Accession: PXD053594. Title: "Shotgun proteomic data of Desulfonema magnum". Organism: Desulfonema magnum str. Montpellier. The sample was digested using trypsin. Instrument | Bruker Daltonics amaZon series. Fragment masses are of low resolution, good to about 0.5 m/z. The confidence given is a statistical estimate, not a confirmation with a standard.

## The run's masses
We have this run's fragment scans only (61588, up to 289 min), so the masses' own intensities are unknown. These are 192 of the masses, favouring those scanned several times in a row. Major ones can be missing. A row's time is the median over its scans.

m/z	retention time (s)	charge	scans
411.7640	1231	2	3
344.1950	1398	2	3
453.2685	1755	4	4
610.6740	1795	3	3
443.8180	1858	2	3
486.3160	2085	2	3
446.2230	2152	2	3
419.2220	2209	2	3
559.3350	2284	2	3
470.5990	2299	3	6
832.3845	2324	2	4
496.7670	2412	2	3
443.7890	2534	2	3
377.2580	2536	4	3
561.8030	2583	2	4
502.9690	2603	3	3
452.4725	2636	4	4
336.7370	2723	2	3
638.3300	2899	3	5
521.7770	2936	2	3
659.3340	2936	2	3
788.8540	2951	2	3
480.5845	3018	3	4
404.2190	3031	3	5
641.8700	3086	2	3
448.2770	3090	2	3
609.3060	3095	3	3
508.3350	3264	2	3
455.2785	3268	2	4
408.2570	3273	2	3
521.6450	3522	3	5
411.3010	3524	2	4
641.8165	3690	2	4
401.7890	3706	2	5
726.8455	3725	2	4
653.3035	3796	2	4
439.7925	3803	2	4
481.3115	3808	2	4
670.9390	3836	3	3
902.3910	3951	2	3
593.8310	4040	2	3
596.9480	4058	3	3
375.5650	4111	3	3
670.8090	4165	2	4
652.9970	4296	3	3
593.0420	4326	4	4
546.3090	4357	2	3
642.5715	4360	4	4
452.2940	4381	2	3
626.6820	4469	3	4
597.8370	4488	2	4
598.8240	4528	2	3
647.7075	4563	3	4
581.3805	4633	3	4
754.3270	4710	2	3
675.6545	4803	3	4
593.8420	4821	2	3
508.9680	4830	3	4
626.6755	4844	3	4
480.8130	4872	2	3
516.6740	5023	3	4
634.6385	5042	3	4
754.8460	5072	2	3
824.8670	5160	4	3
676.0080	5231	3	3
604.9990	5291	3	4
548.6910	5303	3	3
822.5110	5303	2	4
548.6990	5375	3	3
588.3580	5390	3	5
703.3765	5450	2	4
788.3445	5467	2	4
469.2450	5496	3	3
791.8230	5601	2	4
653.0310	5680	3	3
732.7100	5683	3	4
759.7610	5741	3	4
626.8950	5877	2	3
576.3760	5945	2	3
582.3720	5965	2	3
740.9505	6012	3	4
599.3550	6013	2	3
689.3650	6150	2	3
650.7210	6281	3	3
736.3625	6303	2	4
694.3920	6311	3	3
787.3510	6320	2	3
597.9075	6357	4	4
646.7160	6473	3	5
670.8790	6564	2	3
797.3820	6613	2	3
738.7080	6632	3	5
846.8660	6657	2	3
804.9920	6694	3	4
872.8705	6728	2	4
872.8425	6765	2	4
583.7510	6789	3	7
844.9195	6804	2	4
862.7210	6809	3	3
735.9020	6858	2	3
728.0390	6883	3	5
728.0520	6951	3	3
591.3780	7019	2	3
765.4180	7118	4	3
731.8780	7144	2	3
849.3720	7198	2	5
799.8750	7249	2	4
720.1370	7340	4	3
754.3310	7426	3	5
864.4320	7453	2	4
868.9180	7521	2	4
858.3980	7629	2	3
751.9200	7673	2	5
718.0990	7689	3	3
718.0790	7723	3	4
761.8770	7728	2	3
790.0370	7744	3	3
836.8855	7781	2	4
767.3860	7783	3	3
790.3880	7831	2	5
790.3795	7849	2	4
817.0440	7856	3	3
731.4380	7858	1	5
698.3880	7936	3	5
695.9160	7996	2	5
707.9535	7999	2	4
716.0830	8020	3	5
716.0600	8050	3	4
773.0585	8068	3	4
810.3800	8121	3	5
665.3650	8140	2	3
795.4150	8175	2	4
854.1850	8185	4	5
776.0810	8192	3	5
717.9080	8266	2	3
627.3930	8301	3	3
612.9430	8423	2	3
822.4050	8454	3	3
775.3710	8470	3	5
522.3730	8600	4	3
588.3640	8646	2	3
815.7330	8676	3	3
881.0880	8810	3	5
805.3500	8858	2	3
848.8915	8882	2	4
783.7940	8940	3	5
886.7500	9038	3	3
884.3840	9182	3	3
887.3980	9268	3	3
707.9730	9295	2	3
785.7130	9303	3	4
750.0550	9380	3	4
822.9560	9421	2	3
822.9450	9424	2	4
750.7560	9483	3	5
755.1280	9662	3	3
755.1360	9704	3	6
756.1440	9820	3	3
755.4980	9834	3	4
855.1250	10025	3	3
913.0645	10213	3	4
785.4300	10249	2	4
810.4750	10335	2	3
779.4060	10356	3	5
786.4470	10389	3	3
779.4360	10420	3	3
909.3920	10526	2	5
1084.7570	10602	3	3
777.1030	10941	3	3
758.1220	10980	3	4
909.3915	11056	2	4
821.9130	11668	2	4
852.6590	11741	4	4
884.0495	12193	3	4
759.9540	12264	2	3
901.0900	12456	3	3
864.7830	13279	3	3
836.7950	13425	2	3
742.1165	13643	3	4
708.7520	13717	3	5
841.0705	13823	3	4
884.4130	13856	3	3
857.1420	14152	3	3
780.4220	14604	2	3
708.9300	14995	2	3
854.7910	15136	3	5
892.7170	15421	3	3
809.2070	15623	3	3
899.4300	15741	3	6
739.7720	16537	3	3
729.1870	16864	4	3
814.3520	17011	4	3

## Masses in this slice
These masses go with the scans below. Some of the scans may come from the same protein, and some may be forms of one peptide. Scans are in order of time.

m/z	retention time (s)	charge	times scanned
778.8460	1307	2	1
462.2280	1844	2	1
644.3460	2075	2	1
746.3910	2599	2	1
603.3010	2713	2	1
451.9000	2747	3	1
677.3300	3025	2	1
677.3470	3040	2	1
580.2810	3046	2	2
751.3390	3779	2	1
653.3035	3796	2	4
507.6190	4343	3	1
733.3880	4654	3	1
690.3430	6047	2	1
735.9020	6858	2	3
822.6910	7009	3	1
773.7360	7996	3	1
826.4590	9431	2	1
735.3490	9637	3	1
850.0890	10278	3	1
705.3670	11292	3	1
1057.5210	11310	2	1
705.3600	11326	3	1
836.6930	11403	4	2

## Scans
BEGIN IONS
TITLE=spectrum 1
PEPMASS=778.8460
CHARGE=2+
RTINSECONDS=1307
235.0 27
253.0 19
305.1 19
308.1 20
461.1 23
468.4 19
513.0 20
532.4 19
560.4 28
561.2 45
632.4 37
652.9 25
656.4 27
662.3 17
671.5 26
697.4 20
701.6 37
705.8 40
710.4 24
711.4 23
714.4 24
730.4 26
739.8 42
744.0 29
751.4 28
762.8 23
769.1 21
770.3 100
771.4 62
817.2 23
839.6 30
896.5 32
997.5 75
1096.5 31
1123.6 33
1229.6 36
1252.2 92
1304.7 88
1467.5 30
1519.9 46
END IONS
Ion assignments: 305.1 y3, 839.6 y8, 896.5 y9, 997.5 y10, 1096.5 y11, 1304.7 y13, 652.9 y13²⁺, 710.4 y14²⁺, 253.0 b2, 461.1 b4, 560.4 b5, 1123.6 b11, 662.3 b13²⁺, 751.4 y7-NH3, 235.0 b2-H2O, 532.4 a5, 770.3 precursor-H2O²⁺
Match: HDAHVTGANGYEASK
Confidence: high
From: Malate dehydrogenase (mdh1, A0A975BMF4)

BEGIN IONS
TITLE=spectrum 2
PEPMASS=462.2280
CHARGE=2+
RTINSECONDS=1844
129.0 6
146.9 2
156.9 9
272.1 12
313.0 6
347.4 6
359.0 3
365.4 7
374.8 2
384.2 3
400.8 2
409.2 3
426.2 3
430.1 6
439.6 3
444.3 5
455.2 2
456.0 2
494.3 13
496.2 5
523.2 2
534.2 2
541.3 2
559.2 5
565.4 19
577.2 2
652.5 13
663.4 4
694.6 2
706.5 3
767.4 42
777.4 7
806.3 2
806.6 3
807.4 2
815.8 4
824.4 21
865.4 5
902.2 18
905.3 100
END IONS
Ion assignments: 365.4 y3, 494.3 y4, 565.4 y5, 652.5 y6, 767.4 y7, 384.2 y7²⁺, 824.4 y8, 156.9 b2, 272.1 b3, 359.0 b4, 430.1 b5, 559.2 b6, 706.5 b7, 777.4 b8, 806.3 y8-H2O, 541.3 b6-H2O
Match: VGDSAEFAK
Confidence: high
From: Dehydratase domain-containing protein, MaoC-like (dnm_047770, A0A975BNJ6)

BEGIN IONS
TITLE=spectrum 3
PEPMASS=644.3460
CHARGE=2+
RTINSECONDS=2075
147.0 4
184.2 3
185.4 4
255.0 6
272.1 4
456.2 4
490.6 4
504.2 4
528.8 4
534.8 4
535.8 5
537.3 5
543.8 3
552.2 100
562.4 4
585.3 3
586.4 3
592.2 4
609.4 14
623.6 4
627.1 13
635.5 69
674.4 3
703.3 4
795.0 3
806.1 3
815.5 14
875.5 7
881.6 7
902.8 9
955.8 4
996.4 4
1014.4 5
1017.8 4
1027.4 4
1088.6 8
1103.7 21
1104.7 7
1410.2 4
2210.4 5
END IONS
Ion assignments: 585.3 y4, 815.5 y6, 902.8 y7, 1103.7 y9, 552.2 y9²⁺, 185.4 b2, 272.1 b3, 703.3 b7, 456.2 b5-NH3, 996.4 b9-NH3, 635.5 precursor-H2O²⁺, 1104.7 y9 M+1
Match: AISNSTEFYKK
Confidence: high
From: Phasin domain-containing protein (dnm_047690, A0A975GPD3)

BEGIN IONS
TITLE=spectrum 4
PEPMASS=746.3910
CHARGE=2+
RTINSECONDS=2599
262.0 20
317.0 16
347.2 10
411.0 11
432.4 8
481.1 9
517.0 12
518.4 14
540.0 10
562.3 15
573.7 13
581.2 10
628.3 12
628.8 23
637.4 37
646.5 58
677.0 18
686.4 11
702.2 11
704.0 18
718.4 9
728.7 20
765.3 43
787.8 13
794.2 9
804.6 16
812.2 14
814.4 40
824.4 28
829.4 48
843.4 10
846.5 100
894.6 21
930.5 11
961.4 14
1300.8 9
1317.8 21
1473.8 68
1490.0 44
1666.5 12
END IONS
Ion assignments: 562.3 y5, 718.4 y7, 846.5 y8, 961.4 y9, 517.0 y10²⁺, 637.4 y13²⁺, 646.5 b7, 930.5 b10, 1317.8 b14, 829.4 y8-NH3, 628.3 b7-H2O, 814.4 b9-NH3, 1300.8 b14-NH3, 432.4 a5, 347.2 y3 or b4, 573.7 y11²⁺ or b12²⁺
Match: FAGALADQGVSKGDR
Confidence: high
From: Propionate-CoA ligase (prpE2, A0A975BU89)

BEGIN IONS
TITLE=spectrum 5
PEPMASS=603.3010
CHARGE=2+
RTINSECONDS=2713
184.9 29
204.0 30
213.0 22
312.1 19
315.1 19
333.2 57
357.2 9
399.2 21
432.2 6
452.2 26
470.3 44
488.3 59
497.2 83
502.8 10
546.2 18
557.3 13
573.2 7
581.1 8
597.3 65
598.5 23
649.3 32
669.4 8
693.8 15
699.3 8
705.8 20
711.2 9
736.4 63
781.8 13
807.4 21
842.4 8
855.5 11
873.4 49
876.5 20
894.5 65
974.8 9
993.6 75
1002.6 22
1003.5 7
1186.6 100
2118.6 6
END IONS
Ion assignments: 204.0 y2, 333.2 y3, 432.2 y4, 649.3 y6, 736.4 y7, 807.4 y8, 894.5 y9, 993.6 y10, 497.2 y10²⁺, 213.0 b2, 312.1 b3, 399.2 b4, 470.3 b5, 557.3 b6, 873.4 b9, 1002.6 b10, 315.1 y3-H2O, 876.5 y9-H2O, 488.3 y10-H2O²⁺, 452.2 b5-H2O, 699.3 b7-H2O, 855.5 b9-H2O, 1003.5 b10 M+1
Match: VIVSASC[Carbamidomethyl]GVEGK
Confidence: high
From: a variant or close relative of Propionate-CoA ligase (prpE2, A0A975BU89)

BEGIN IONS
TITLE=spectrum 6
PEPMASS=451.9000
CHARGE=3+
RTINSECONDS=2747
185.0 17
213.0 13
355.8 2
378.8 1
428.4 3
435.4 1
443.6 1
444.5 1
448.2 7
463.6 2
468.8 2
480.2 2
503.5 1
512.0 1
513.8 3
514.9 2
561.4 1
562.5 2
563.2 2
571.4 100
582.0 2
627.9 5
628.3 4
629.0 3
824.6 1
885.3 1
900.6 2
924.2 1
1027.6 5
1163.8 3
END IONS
Ion assignments: 355.8 y5²⁺, 513.8 y8²⁺, 571.4 y9²⁺, 627.9 y10²⁺, 213.0 b2, 185.0 a2
Match: VIDDSNKPFYR
Confidence: low
Other contenders: VLDDSNKPFYR - low
From: Propionate-CoA ligase (prpE2, A0A975BU89)

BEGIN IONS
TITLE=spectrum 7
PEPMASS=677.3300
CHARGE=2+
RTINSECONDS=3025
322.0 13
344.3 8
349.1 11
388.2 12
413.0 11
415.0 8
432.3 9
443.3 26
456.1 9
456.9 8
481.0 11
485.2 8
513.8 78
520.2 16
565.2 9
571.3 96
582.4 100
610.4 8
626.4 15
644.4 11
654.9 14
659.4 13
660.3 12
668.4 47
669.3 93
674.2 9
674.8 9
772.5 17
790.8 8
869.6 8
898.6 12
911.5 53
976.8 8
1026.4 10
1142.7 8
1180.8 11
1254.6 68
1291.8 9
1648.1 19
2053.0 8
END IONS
Ion assignments: 485.2 y3, 582.4 y4, 413.0 y6²⁺, 911.5 y7, 1026.4 y8, 513.8 y8²⁺, 571.3 y9²⁺, 1254.6 y10, 443.3 b4, 644.4 b6, 772.5 b7, 869.6 b8, 626.4 b6-H2O, 668.4 precursor-H2O²⁺
Match: VIDDSNKPFYR
Confidence: low
Other contenders: VLDDSNKPFYR - low
From: Propionate-CoA ligase (prpE2, A0A975BU89)

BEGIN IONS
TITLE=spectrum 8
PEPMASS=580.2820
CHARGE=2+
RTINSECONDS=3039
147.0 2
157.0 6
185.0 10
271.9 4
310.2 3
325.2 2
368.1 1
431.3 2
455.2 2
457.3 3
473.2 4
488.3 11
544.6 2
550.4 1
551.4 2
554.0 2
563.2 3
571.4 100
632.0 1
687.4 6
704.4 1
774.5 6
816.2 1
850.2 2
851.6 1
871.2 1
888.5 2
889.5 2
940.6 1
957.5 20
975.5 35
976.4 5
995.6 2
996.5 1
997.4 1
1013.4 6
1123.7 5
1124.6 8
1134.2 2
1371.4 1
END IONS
Relative to scan 3, the neutral mass is about 128.13 Da lighter. Recurring here: scan 3's b2. Shifted by that mass, divided by the ion's charge: that scan's y4 to 457.3 (y3 here), y6 to 687.4 (y5 here), y7 to 774.5 (y6 here), y9 to 975.5 (y8 here), y9²⁺ to 488.3 (y8²⁺ here).
Ion assignments: 310.2 y2, 457.3 y3, 687.4 y5, 774.5 y6, 975.5 y8, 488.3 y8²⁺, 185.0 b2, 473.2 b5, 1013.4 b9, 957.5 y8-H2O, 157.0 a2, 571.4 precursor-H2O²⁺, 976.4 y8 M+1
Match: AISNSTEFYK
Confidence: high
From: Phasin domain-containing protein (dnm_047690, A0A975GPD3)

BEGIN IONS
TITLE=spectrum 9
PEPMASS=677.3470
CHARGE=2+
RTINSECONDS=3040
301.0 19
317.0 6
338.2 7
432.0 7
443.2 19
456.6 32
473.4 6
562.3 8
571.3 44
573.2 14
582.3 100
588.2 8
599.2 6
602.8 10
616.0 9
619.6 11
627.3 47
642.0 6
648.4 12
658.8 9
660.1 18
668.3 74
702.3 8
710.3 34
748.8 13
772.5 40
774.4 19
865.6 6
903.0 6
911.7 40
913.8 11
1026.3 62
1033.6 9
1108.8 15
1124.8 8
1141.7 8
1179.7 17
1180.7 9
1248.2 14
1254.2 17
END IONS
Ion assignments: 338.2 y2, 582.3 y4, 710.3 y5, 911.7 y7, 456.6 y7²⁺, 1026.3 y8, 1141.7 y9, 571.3 y9²⁺, 443.2 b4, 772.5 b7, 1179.7 b10, 562.3 y9-H2O²⁺, 627.3 b6-NH3 or y10²⁺, 668.3 precursor-H2O²⁺, 1180.7 b10 M+1
Match: VIDDSNKPFYR
Confidence: low
Other contenders: VLDDSNKPFYR - low
From: Propionate-CoA ligase (prpE2, A0A975BU89)

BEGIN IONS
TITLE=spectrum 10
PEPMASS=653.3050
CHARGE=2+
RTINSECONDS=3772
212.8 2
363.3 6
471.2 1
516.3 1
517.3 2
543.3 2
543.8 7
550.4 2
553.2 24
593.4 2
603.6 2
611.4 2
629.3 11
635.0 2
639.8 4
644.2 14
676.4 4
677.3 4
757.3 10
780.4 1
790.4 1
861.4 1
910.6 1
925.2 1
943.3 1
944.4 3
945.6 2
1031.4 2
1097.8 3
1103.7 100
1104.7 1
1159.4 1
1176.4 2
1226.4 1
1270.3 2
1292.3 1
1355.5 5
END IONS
Ion assignments: 363.3 y3, 1103.7 y9, 629.3 b6, 757.3 b7, 543.3 y9-H2O²⁺, 611.4 b6-H2O, 644.2 precursor-H2O²⁺, 1104.7 y9 M+1
Match: SDPDTIQWSEK
Confidence: high
From: Propionate-CoA ligase (prpE2, A0A975BU89)

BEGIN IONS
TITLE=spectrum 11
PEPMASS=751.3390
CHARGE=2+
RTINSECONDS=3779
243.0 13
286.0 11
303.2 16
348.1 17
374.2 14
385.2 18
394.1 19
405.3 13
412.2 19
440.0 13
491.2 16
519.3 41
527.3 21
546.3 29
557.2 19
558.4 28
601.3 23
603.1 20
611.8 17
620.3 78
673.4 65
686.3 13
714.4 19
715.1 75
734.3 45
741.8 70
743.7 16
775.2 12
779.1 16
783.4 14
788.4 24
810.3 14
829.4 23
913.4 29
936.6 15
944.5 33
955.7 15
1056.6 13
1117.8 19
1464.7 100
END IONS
Ion assignments: 558.4 y5, 673.4 y6, 788.4 y7, 385.2 b4, 714.4 b7, 829.4 b8, 944.5 b9
Match: AISLEEADDPNAEK
Confidence: fairly high
From: Acyl-CoA dehydrogenase (dnm_091070, A0A975GTF4)

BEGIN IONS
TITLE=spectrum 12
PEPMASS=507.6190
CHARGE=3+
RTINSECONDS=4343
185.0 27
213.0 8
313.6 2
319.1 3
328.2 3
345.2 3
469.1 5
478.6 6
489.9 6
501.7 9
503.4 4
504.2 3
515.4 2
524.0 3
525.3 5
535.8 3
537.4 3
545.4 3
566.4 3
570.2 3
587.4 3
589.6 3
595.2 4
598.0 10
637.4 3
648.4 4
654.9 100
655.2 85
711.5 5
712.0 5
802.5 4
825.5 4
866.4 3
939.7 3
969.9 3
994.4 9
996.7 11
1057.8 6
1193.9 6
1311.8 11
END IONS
Ion assignments: 566.4 y5, 637.4 y6, 319.1 y6²⁺, 654.9 y13²⁺, 711.5 y14²⁺, 213.0 b2, 328.2 b3, 866.4 b9-H2O, 185.0 a2, 501.7 precursor-H2O³⁺
Match: VLDGEAIVSAPKPPK
Confidence: high
From: Dehydratase domain-containing protein, MaoC-like (dnm_047770, A0A975BNJ6)

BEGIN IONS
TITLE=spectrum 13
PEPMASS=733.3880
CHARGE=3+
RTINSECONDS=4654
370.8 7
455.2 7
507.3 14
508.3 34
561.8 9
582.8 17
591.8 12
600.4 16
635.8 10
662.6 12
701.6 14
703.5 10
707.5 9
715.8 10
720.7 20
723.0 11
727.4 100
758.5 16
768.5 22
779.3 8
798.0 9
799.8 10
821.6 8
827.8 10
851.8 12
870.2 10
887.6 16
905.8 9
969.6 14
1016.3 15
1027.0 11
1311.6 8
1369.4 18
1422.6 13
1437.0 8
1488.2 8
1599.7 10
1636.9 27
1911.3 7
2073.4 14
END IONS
Ion assignments: 600.4 y5, 701.6 y6, 758.5 y7, 887.6 y8, 1016.3 y9, 707.5 b7, 821.6 b8, 591.8 b11²⁺, 1311.6 b12, 799.8 b15²⁺, 905.8 b17²⁺, 370.8 y7-H2O²⁺, 582.8 b11-H2O²⁺, 727.4 precursor-H2O³⁺
Match: AGLRPVLNETMEEGTPDKLK
Confidence: high
From: Acetyl-CoA acetyltransferase (dnm_072130, A0A975BT60)

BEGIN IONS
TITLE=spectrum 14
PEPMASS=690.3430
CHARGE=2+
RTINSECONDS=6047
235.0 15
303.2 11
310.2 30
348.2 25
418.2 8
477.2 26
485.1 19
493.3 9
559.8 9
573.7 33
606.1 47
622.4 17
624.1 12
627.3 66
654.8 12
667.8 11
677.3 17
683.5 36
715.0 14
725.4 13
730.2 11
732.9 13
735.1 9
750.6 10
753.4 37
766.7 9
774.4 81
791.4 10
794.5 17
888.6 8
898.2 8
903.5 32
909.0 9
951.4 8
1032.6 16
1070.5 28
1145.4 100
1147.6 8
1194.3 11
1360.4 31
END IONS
Ion assignments: 310.2 y2, 627.3 y5, 774.4 y6, 903.5 y7, 1032.6 y8, 1145.4 y9, 573.7 y9²⁺, 654.8 y10²⁺, 235.0 b2, 348.2 b3, 477.2 b4, 606.1 b5, 753.4 b6, 1070.5 b9, 725.4 a6
Match: AYLEEFPGYYK
Confidence: high
From: Propionate-CoA ligase (prpE2, A0A975BU89)

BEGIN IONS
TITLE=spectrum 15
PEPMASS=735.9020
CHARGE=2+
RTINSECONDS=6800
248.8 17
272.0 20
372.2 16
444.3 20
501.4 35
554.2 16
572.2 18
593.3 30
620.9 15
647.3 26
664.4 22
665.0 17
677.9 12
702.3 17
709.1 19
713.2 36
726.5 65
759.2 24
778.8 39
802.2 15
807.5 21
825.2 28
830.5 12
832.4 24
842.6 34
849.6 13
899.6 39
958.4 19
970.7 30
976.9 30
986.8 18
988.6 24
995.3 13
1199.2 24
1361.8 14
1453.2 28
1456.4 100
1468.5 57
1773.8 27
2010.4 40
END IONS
Ion assignments: 444.3 y4, 501.4 y5, 842.6 y8, 899.6 y9, 572.2 b5, 970.7 b9, 554.2 b5-H2O, 726.5 precursor-H2O²⁺
Match: NSEQIGEIVGAVVR
Confidence: fairly high
From: Methyl-accepting chemotaxis protein signailing-domain containing protein (dnm_040700, A0A975BN90)

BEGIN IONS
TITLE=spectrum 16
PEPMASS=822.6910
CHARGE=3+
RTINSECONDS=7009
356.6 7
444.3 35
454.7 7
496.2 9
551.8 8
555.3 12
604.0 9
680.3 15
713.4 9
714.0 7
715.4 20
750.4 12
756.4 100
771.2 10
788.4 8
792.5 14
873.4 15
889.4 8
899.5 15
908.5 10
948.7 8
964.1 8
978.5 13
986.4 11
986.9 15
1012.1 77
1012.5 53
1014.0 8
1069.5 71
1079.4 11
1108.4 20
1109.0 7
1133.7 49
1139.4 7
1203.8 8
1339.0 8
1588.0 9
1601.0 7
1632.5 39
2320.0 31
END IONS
Ion assignments: 496.2 y3, 908.5 y6, 454.7 y6²⁺, 1108.4 y8, 899.5 y14²⁺, 1012.1 y16²⁺, 1069.5 y17²⁺, 713.4 y17³⁺, 1133.7 y18²⁺, 756.4 y18³⁺, 680.3 b12²⁺, 715.4 b13²⁺, 986.4 b17²⁺, 1079.4 b18²⁺, 2320.0 b19, 444.3 b4 or b8²⁺, 750.4 y18-H2O³⁺ or y18-NH3³⁺
Match: SIKDPQAFWGEVAEDC[Carbamidomethyl]HWYK
Confidence: high
From: Propionate-CoA ligase (prpE2, A0A975BU89)

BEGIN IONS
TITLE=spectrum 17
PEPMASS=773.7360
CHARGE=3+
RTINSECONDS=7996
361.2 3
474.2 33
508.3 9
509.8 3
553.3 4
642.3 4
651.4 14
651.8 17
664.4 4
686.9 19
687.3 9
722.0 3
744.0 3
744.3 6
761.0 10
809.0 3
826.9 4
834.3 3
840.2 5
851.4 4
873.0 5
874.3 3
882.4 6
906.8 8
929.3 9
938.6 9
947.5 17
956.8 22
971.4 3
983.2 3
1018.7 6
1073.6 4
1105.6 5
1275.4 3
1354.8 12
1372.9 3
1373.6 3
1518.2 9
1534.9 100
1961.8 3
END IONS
Ion assignments: 361.2 y2, 508.3 y3, 664.4 y5, 947.5 y8, 474.2 y8²⁺, 1105.6 y10, 553.3 y10²⁺, 651.4 y12²⁺, 744.0 y14²⁺, 882.4 y16²⁺, 938.6 y17²⁺, 1018.7 b10, 509.8 b10²⁺, 1372.9 b14, 686.9 b14²⁺, 906.8 b19²⁺, 873.0 y16-H2O²⁺, 1354.8 b14-H2O
Match: GATTILFEGKPVGTPDAGVFWR
Confidence: fairly high
From: Propionate-CoA ligase (prpE2, A0A975BU89)

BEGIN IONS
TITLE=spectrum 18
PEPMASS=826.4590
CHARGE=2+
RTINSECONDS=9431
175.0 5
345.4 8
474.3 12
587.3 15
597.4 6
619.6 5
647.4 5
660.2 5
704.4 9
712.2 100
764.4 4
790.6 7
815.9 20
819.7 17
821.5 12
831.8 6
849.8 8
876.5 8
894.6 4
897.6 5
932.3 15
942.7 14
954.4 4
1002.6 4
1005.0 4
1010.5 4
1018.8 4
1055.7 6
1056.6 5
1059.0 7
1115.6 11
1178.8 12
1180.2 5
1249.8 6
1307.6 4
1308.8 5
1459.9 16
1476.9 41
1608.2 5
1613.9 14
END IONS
Ion assignments: 345.4 y3, 474.3 y4, 587.3 y5, 942.7 y8, 1055.7 y9, 712.2 y13²⁺, 597.4 b6, 1178.8 b11, 1308.8 y12-H2O, 1459.9 b14-H2O, 1056.6 y9 M+1
Match: EVPEAALNQILEAVR
Confidence: high
From: Nitroreductase (dnm_041550, A0A975BME7)

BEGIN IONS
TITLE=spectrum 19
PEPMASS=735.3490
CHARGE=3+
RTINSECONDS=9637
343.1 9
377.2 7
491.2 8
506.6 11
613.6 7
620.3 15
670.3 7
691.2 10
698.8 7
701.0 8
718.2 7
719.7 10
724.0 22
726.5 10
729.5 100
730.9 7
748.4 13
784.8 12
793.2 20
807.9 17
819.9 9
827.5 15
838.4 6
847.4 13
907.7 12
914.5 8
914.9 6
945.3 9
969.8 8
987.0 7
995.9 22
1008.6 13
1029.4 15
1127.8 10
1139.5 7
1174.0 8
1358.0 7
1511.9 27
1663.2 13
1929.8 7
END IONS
Ion assignments: 377.2 y3, 620.3 y5, 748.4 y6, 847.4 y7, 691.2 y12²⁺, 995.9 y17²⁺, 491.2 b4, 1008.6 b9, 1139.5 b10, 613.6 b11²⁺, 793.2 b14²⁺, 914.5 b16²⁺, 1029.4 b18²⁺, 670.3 b12-H2O²⁺
Match: TLFENAFNAMSMVQDQTEK
Confidence: high
From: Phasin domain-containing protein (dnm_047690, A0A975GPD3)

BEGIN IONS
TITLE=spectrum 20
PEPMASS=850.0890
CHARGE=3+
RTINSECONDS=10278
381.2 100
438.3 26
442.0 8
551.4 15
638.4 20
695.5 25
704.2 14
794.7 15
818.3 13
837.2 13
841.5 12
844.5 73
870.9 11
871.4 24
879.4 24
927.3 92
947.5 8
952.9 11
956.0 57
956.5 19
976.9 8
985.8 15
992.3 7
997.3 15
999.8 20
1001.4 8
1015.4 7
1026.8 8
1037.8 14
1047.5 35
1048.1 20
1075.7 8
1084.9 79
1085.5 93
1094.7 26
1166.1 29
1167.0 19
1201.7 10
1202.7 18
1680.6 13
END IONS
Ion assignments: 381.2 y3, 438.3 y4, 551.4 y5, 638.4 y6, 695.5 y7, 879.4 y9, 976.9 y19²⁺, 1094.7 b11, 871.4 b17²⁺, 927.3 b18²⁺, 956.0 b19²⁺, 999.8 b20²⁺, 1084.9 b22²⁺, 1166.1 b23²⁺, 1201.7 b24²⁺, 1075.7 b22-H2O²⁺, 1047.5 b21-H2O²⁺ or b21-NH3²⁺, 844.5 precursor-H2O³⁺
Match: VPATIDDPATLGEMEEALGSIGYAK
Confidence: fairly high
From: Propionate-CoA ligase (prpE2, A0A975BU89)

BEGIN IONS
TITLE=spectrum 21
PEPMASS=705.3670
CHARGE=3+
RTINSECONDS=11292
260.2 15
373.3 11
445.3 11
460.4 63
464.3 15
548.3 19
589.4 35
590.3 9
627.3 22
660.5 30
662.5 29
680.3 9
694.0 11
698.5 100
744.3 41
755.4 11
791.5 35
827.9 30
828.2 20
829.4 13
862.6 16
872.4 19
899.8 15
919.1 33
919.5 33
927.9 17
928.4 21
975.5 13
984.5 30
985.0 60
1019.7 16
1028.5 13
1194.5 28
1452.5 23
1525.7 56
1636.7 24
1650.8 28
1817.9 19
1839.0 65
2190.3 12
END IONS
Ion assignments: 260.2 y2, 373.3 y3, 460.4 y4, 589.4 y5, 660.5 y6, 791.5 y7, 1019.7 y9, 744.3 y15²⁺, 1650.8 y16, 899.8 y17²⁺, 464.3 b5, 627.3 b6, 698.5 b7, 548.3 b12²⁺, 1194.5 b13, 662.5 b14²⁺, 1525.7 b16, 827.9 b17²⁺, 927.9 b19²⁺, 984.5 b20²⁺, 680.3 b7-H2O, 1636.7 b17-H2O, 862.6 b18-H2O²⁺, 919.1 b19-H2O²⁺, 975.5 b20-H2O²⁺, 590.3 y5 M+1
Match: TGSAFYAPASAAVEMAESILK
Confidence: high
From: Malate dehydrogenase (mdh1, A0A975BMF4)

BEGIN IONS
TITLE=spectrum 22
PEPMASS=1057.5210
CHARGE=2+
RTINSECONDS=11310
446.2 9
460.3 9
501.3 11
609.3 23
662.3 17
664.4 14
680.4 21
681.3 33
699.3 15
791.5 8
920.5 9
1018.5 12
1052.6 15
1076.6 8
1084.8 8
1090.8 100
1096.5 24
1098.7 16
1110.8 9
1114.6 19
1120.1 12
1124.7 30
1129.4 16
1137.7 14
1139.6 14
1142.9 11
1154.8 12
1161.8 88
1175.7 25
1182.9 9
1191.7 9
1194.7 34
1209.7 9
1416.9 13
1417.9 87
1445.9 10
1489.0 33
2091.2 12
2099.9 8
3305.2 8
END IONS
The same neutral mass as scan 21, in a different charge state and at about the same time. Recurring here: scan 21's b13, y4 and y7.
Ion assignments: 460.3 y4, 791.5 y7, 920.5 y8, 1090.8 y10, 1161.8 y11, 1416.9 y14, 1194.7 b13, 446.2 b5-H2O, 609.3 b6-H2O, 680.4 b7-H2O
Match: TGSAFYAPASAAVEMAESILK
Confidence: fairly high
From: Malate dehydrogenase (mdh1, A0A975BMF4)

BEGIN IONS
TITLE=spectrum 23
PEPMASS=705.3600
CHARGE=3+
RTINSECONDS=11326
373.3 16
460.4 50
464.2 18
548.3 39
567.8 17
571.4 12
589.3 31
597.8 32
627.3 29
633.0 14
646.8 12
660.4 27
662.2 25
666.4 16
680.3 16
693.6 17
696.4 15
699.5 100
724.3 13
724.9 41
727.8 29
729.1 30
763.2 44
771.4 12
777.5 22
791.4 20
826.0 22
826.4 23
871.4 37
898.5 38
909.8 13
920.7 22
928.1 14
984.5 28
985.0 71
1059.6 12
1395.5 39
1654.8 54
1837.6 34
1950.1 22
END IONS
The same precursor as scan 21. Recurring here: scan 21's b12²⁺, b14²⁺, b19²⁺, b20²⁺, y3, y4, y5 and y7.
Ion assignments: 373.3 y3, 460.4 y4, 589.3 y5, 791.4 y7, 920.7 y8, 826.4 y16²⁺, 464.2 b5, 627.3 b6, 548.3 b12²⁺, 597.8 b13²⁺, 662.2 b14²⁺, 727.8 b15²⁺, 763.2 b16²⁺, 1654.8 b17, 871.4 b18²⁺, 928.1 b19²⁺, 984.5 b20²⁺, 571.4 y5-H2O, 680.3 b7-H2O, 777.5 b8-H2O, 660.4 y6 or y13²⁺, 699.5 precursor-H2O³⁺
Match: TGSAFYAPASAAVEMAESILK
Confidence: fairly high
From: Malate dehydrogenase (mdh1, A0A975BMF4)

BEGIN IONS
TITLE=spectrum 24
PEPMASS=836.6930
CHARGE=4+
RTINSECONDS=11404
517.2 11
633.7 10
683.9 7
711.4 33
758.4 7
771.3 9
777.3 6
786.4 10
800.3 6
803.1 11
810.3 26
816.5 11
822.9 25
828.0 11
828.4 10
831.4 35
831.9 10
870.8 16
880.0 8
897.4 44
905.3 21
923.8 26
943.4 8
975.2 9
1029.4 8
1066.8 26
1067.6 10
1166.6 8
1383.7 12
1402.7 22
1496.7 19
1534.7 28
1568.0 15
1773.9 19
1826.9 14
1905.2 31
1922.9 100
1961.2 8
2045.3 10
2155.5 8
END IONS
Ion assignments: 517.2 y4, 633.7 y11²⁺, 831.4 y15²⁺, 923.8 y17²⁺, 1383.7 b14, 1496.7 b15, 1568.0 b16, 905.3 b18²⁺, 1922.9 b19, 1166.6 b24²⁺, 1402.7 y13-H2O, 758.4 y14-H2O²⁺, 777.3 b8-H2O
Match: IAHGMLTAGFISAILANQLPGPGTIYMSQELK isolated at M+1
Confidence: fairly high
From: Dehydratase domain-containing protein, MaoC-like (dnm_047770, A0A975BNJ6)

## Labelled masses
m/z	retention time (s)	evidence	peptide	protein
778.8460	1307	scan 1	HDAHVTGANGYEASK	mdh1
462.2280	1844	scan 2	VGDSAEFAK	Dehydratase domain-containing protein, MaoC-like (A0A975BNJ6)
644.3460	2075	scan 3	AISNSTEFYKK	Phasin domain-containing protein (A0A975GPD3)
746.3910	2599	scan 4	FAGALADQGVSKGDR	prpE2
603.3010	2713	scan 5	VIVSASC[Carbamidomethyl]GVEGK	a variant or close relative of prpE2
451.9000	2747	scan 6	VIDDSNKPFYR (I or L uncertain)	prpE2
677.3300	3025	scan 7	VIDDSNKPFYR (I or L uncertain)	prpE2
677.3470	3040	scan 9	VIDDSNKPFYR (I or L uncertain)	prpE2
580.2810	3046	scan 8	AISNSTEFYK	Phasin domain-containing protein (A0A975GPD3)
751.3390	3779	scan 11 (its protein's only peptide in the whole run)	AISLEEADDPNAEK	Acyl-CoA dehydrogenase (A0A975GTF4) (rests on one peptide)
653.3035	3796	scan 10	SDPDTIQWSEK	prpE2
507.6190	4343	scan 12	VLDGEAIVSAPKPPK	Dehydratase domain-containing protein, MaoC-like (A0A975BNJ6)
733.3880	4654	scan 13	AGLRPVLNETMEEGTPDKLK	Acetyl-CoA acetyltransferase (A0A975BT60)
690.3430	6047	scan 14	AYLEEFPGYYK	prpE2
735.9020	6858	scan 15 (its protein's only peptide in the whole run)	NSEQIGEIVGAVVR	Methyl-accepting chemotaxis protein signailing-domain containing protein (A0A975BN90) (rests on one peptide)
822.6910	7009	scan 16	SIKDPQAFWGEVAEDC[Carbamidomethyl]HWYK	prpE2
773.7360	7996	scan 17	GATTILFEGKPVGTPDAGVFWR	prpE2
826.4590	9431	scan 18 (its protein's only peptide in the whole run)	EVPEAALNQILEAVR	Nitroreductase (A0A975BME7) (rests on one peptide)
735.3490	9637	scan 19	TLFENAFNAMSMVQDQTEK	Phasin domain-containing protein (A0A975GPD3)
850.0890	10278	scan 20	VPATIDDPATLGEMEEALGSIGYAK	prpE2
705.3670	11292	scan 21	TGSAFYAPASAAVEMAESILK	mdh1
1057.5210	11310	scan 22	TGSAFYAPASAAVEMAESILK	mdh1
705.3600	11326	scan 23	TGSAFYAPASAAVEMAESILK	mdh1
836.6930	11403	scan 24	IAHGMLTAGFISAILANQLPGPGTIYMSQELK isolated at M+1	Dehydratase domain-containing protein, MaoC-like (A0A975BNJ6)

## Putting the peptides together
- Scans 1, 21, 22 and 23: 2 peptides of Malate dehydrogenase (mdh1, A0A975BMF4). These scans cover residues 55-69 and 222-242 of its 310 residues.
- Scans 2, 12 and 24: 3 peptides of Dehydratase domain-containing protein, MaoC-like (dnm_047770, A0A975BNJ6). These scans cover residues 12-20, 56-87 and 128-142 of its 143 residues.
- Scans 3, 8 and 19: 3 peptides of Phasin domain-containing protein (dnm_047690, A0A975GPD3). These scans cover residues 17-35 and 54-64 of its 87 residues.
- Scans 4, 5, 6, 7, 9, 10, 14, 16, 17 and 20: 8 peptides of Propionate-CoA ligase (prpE2, A0A975BU89) or of its close relatives.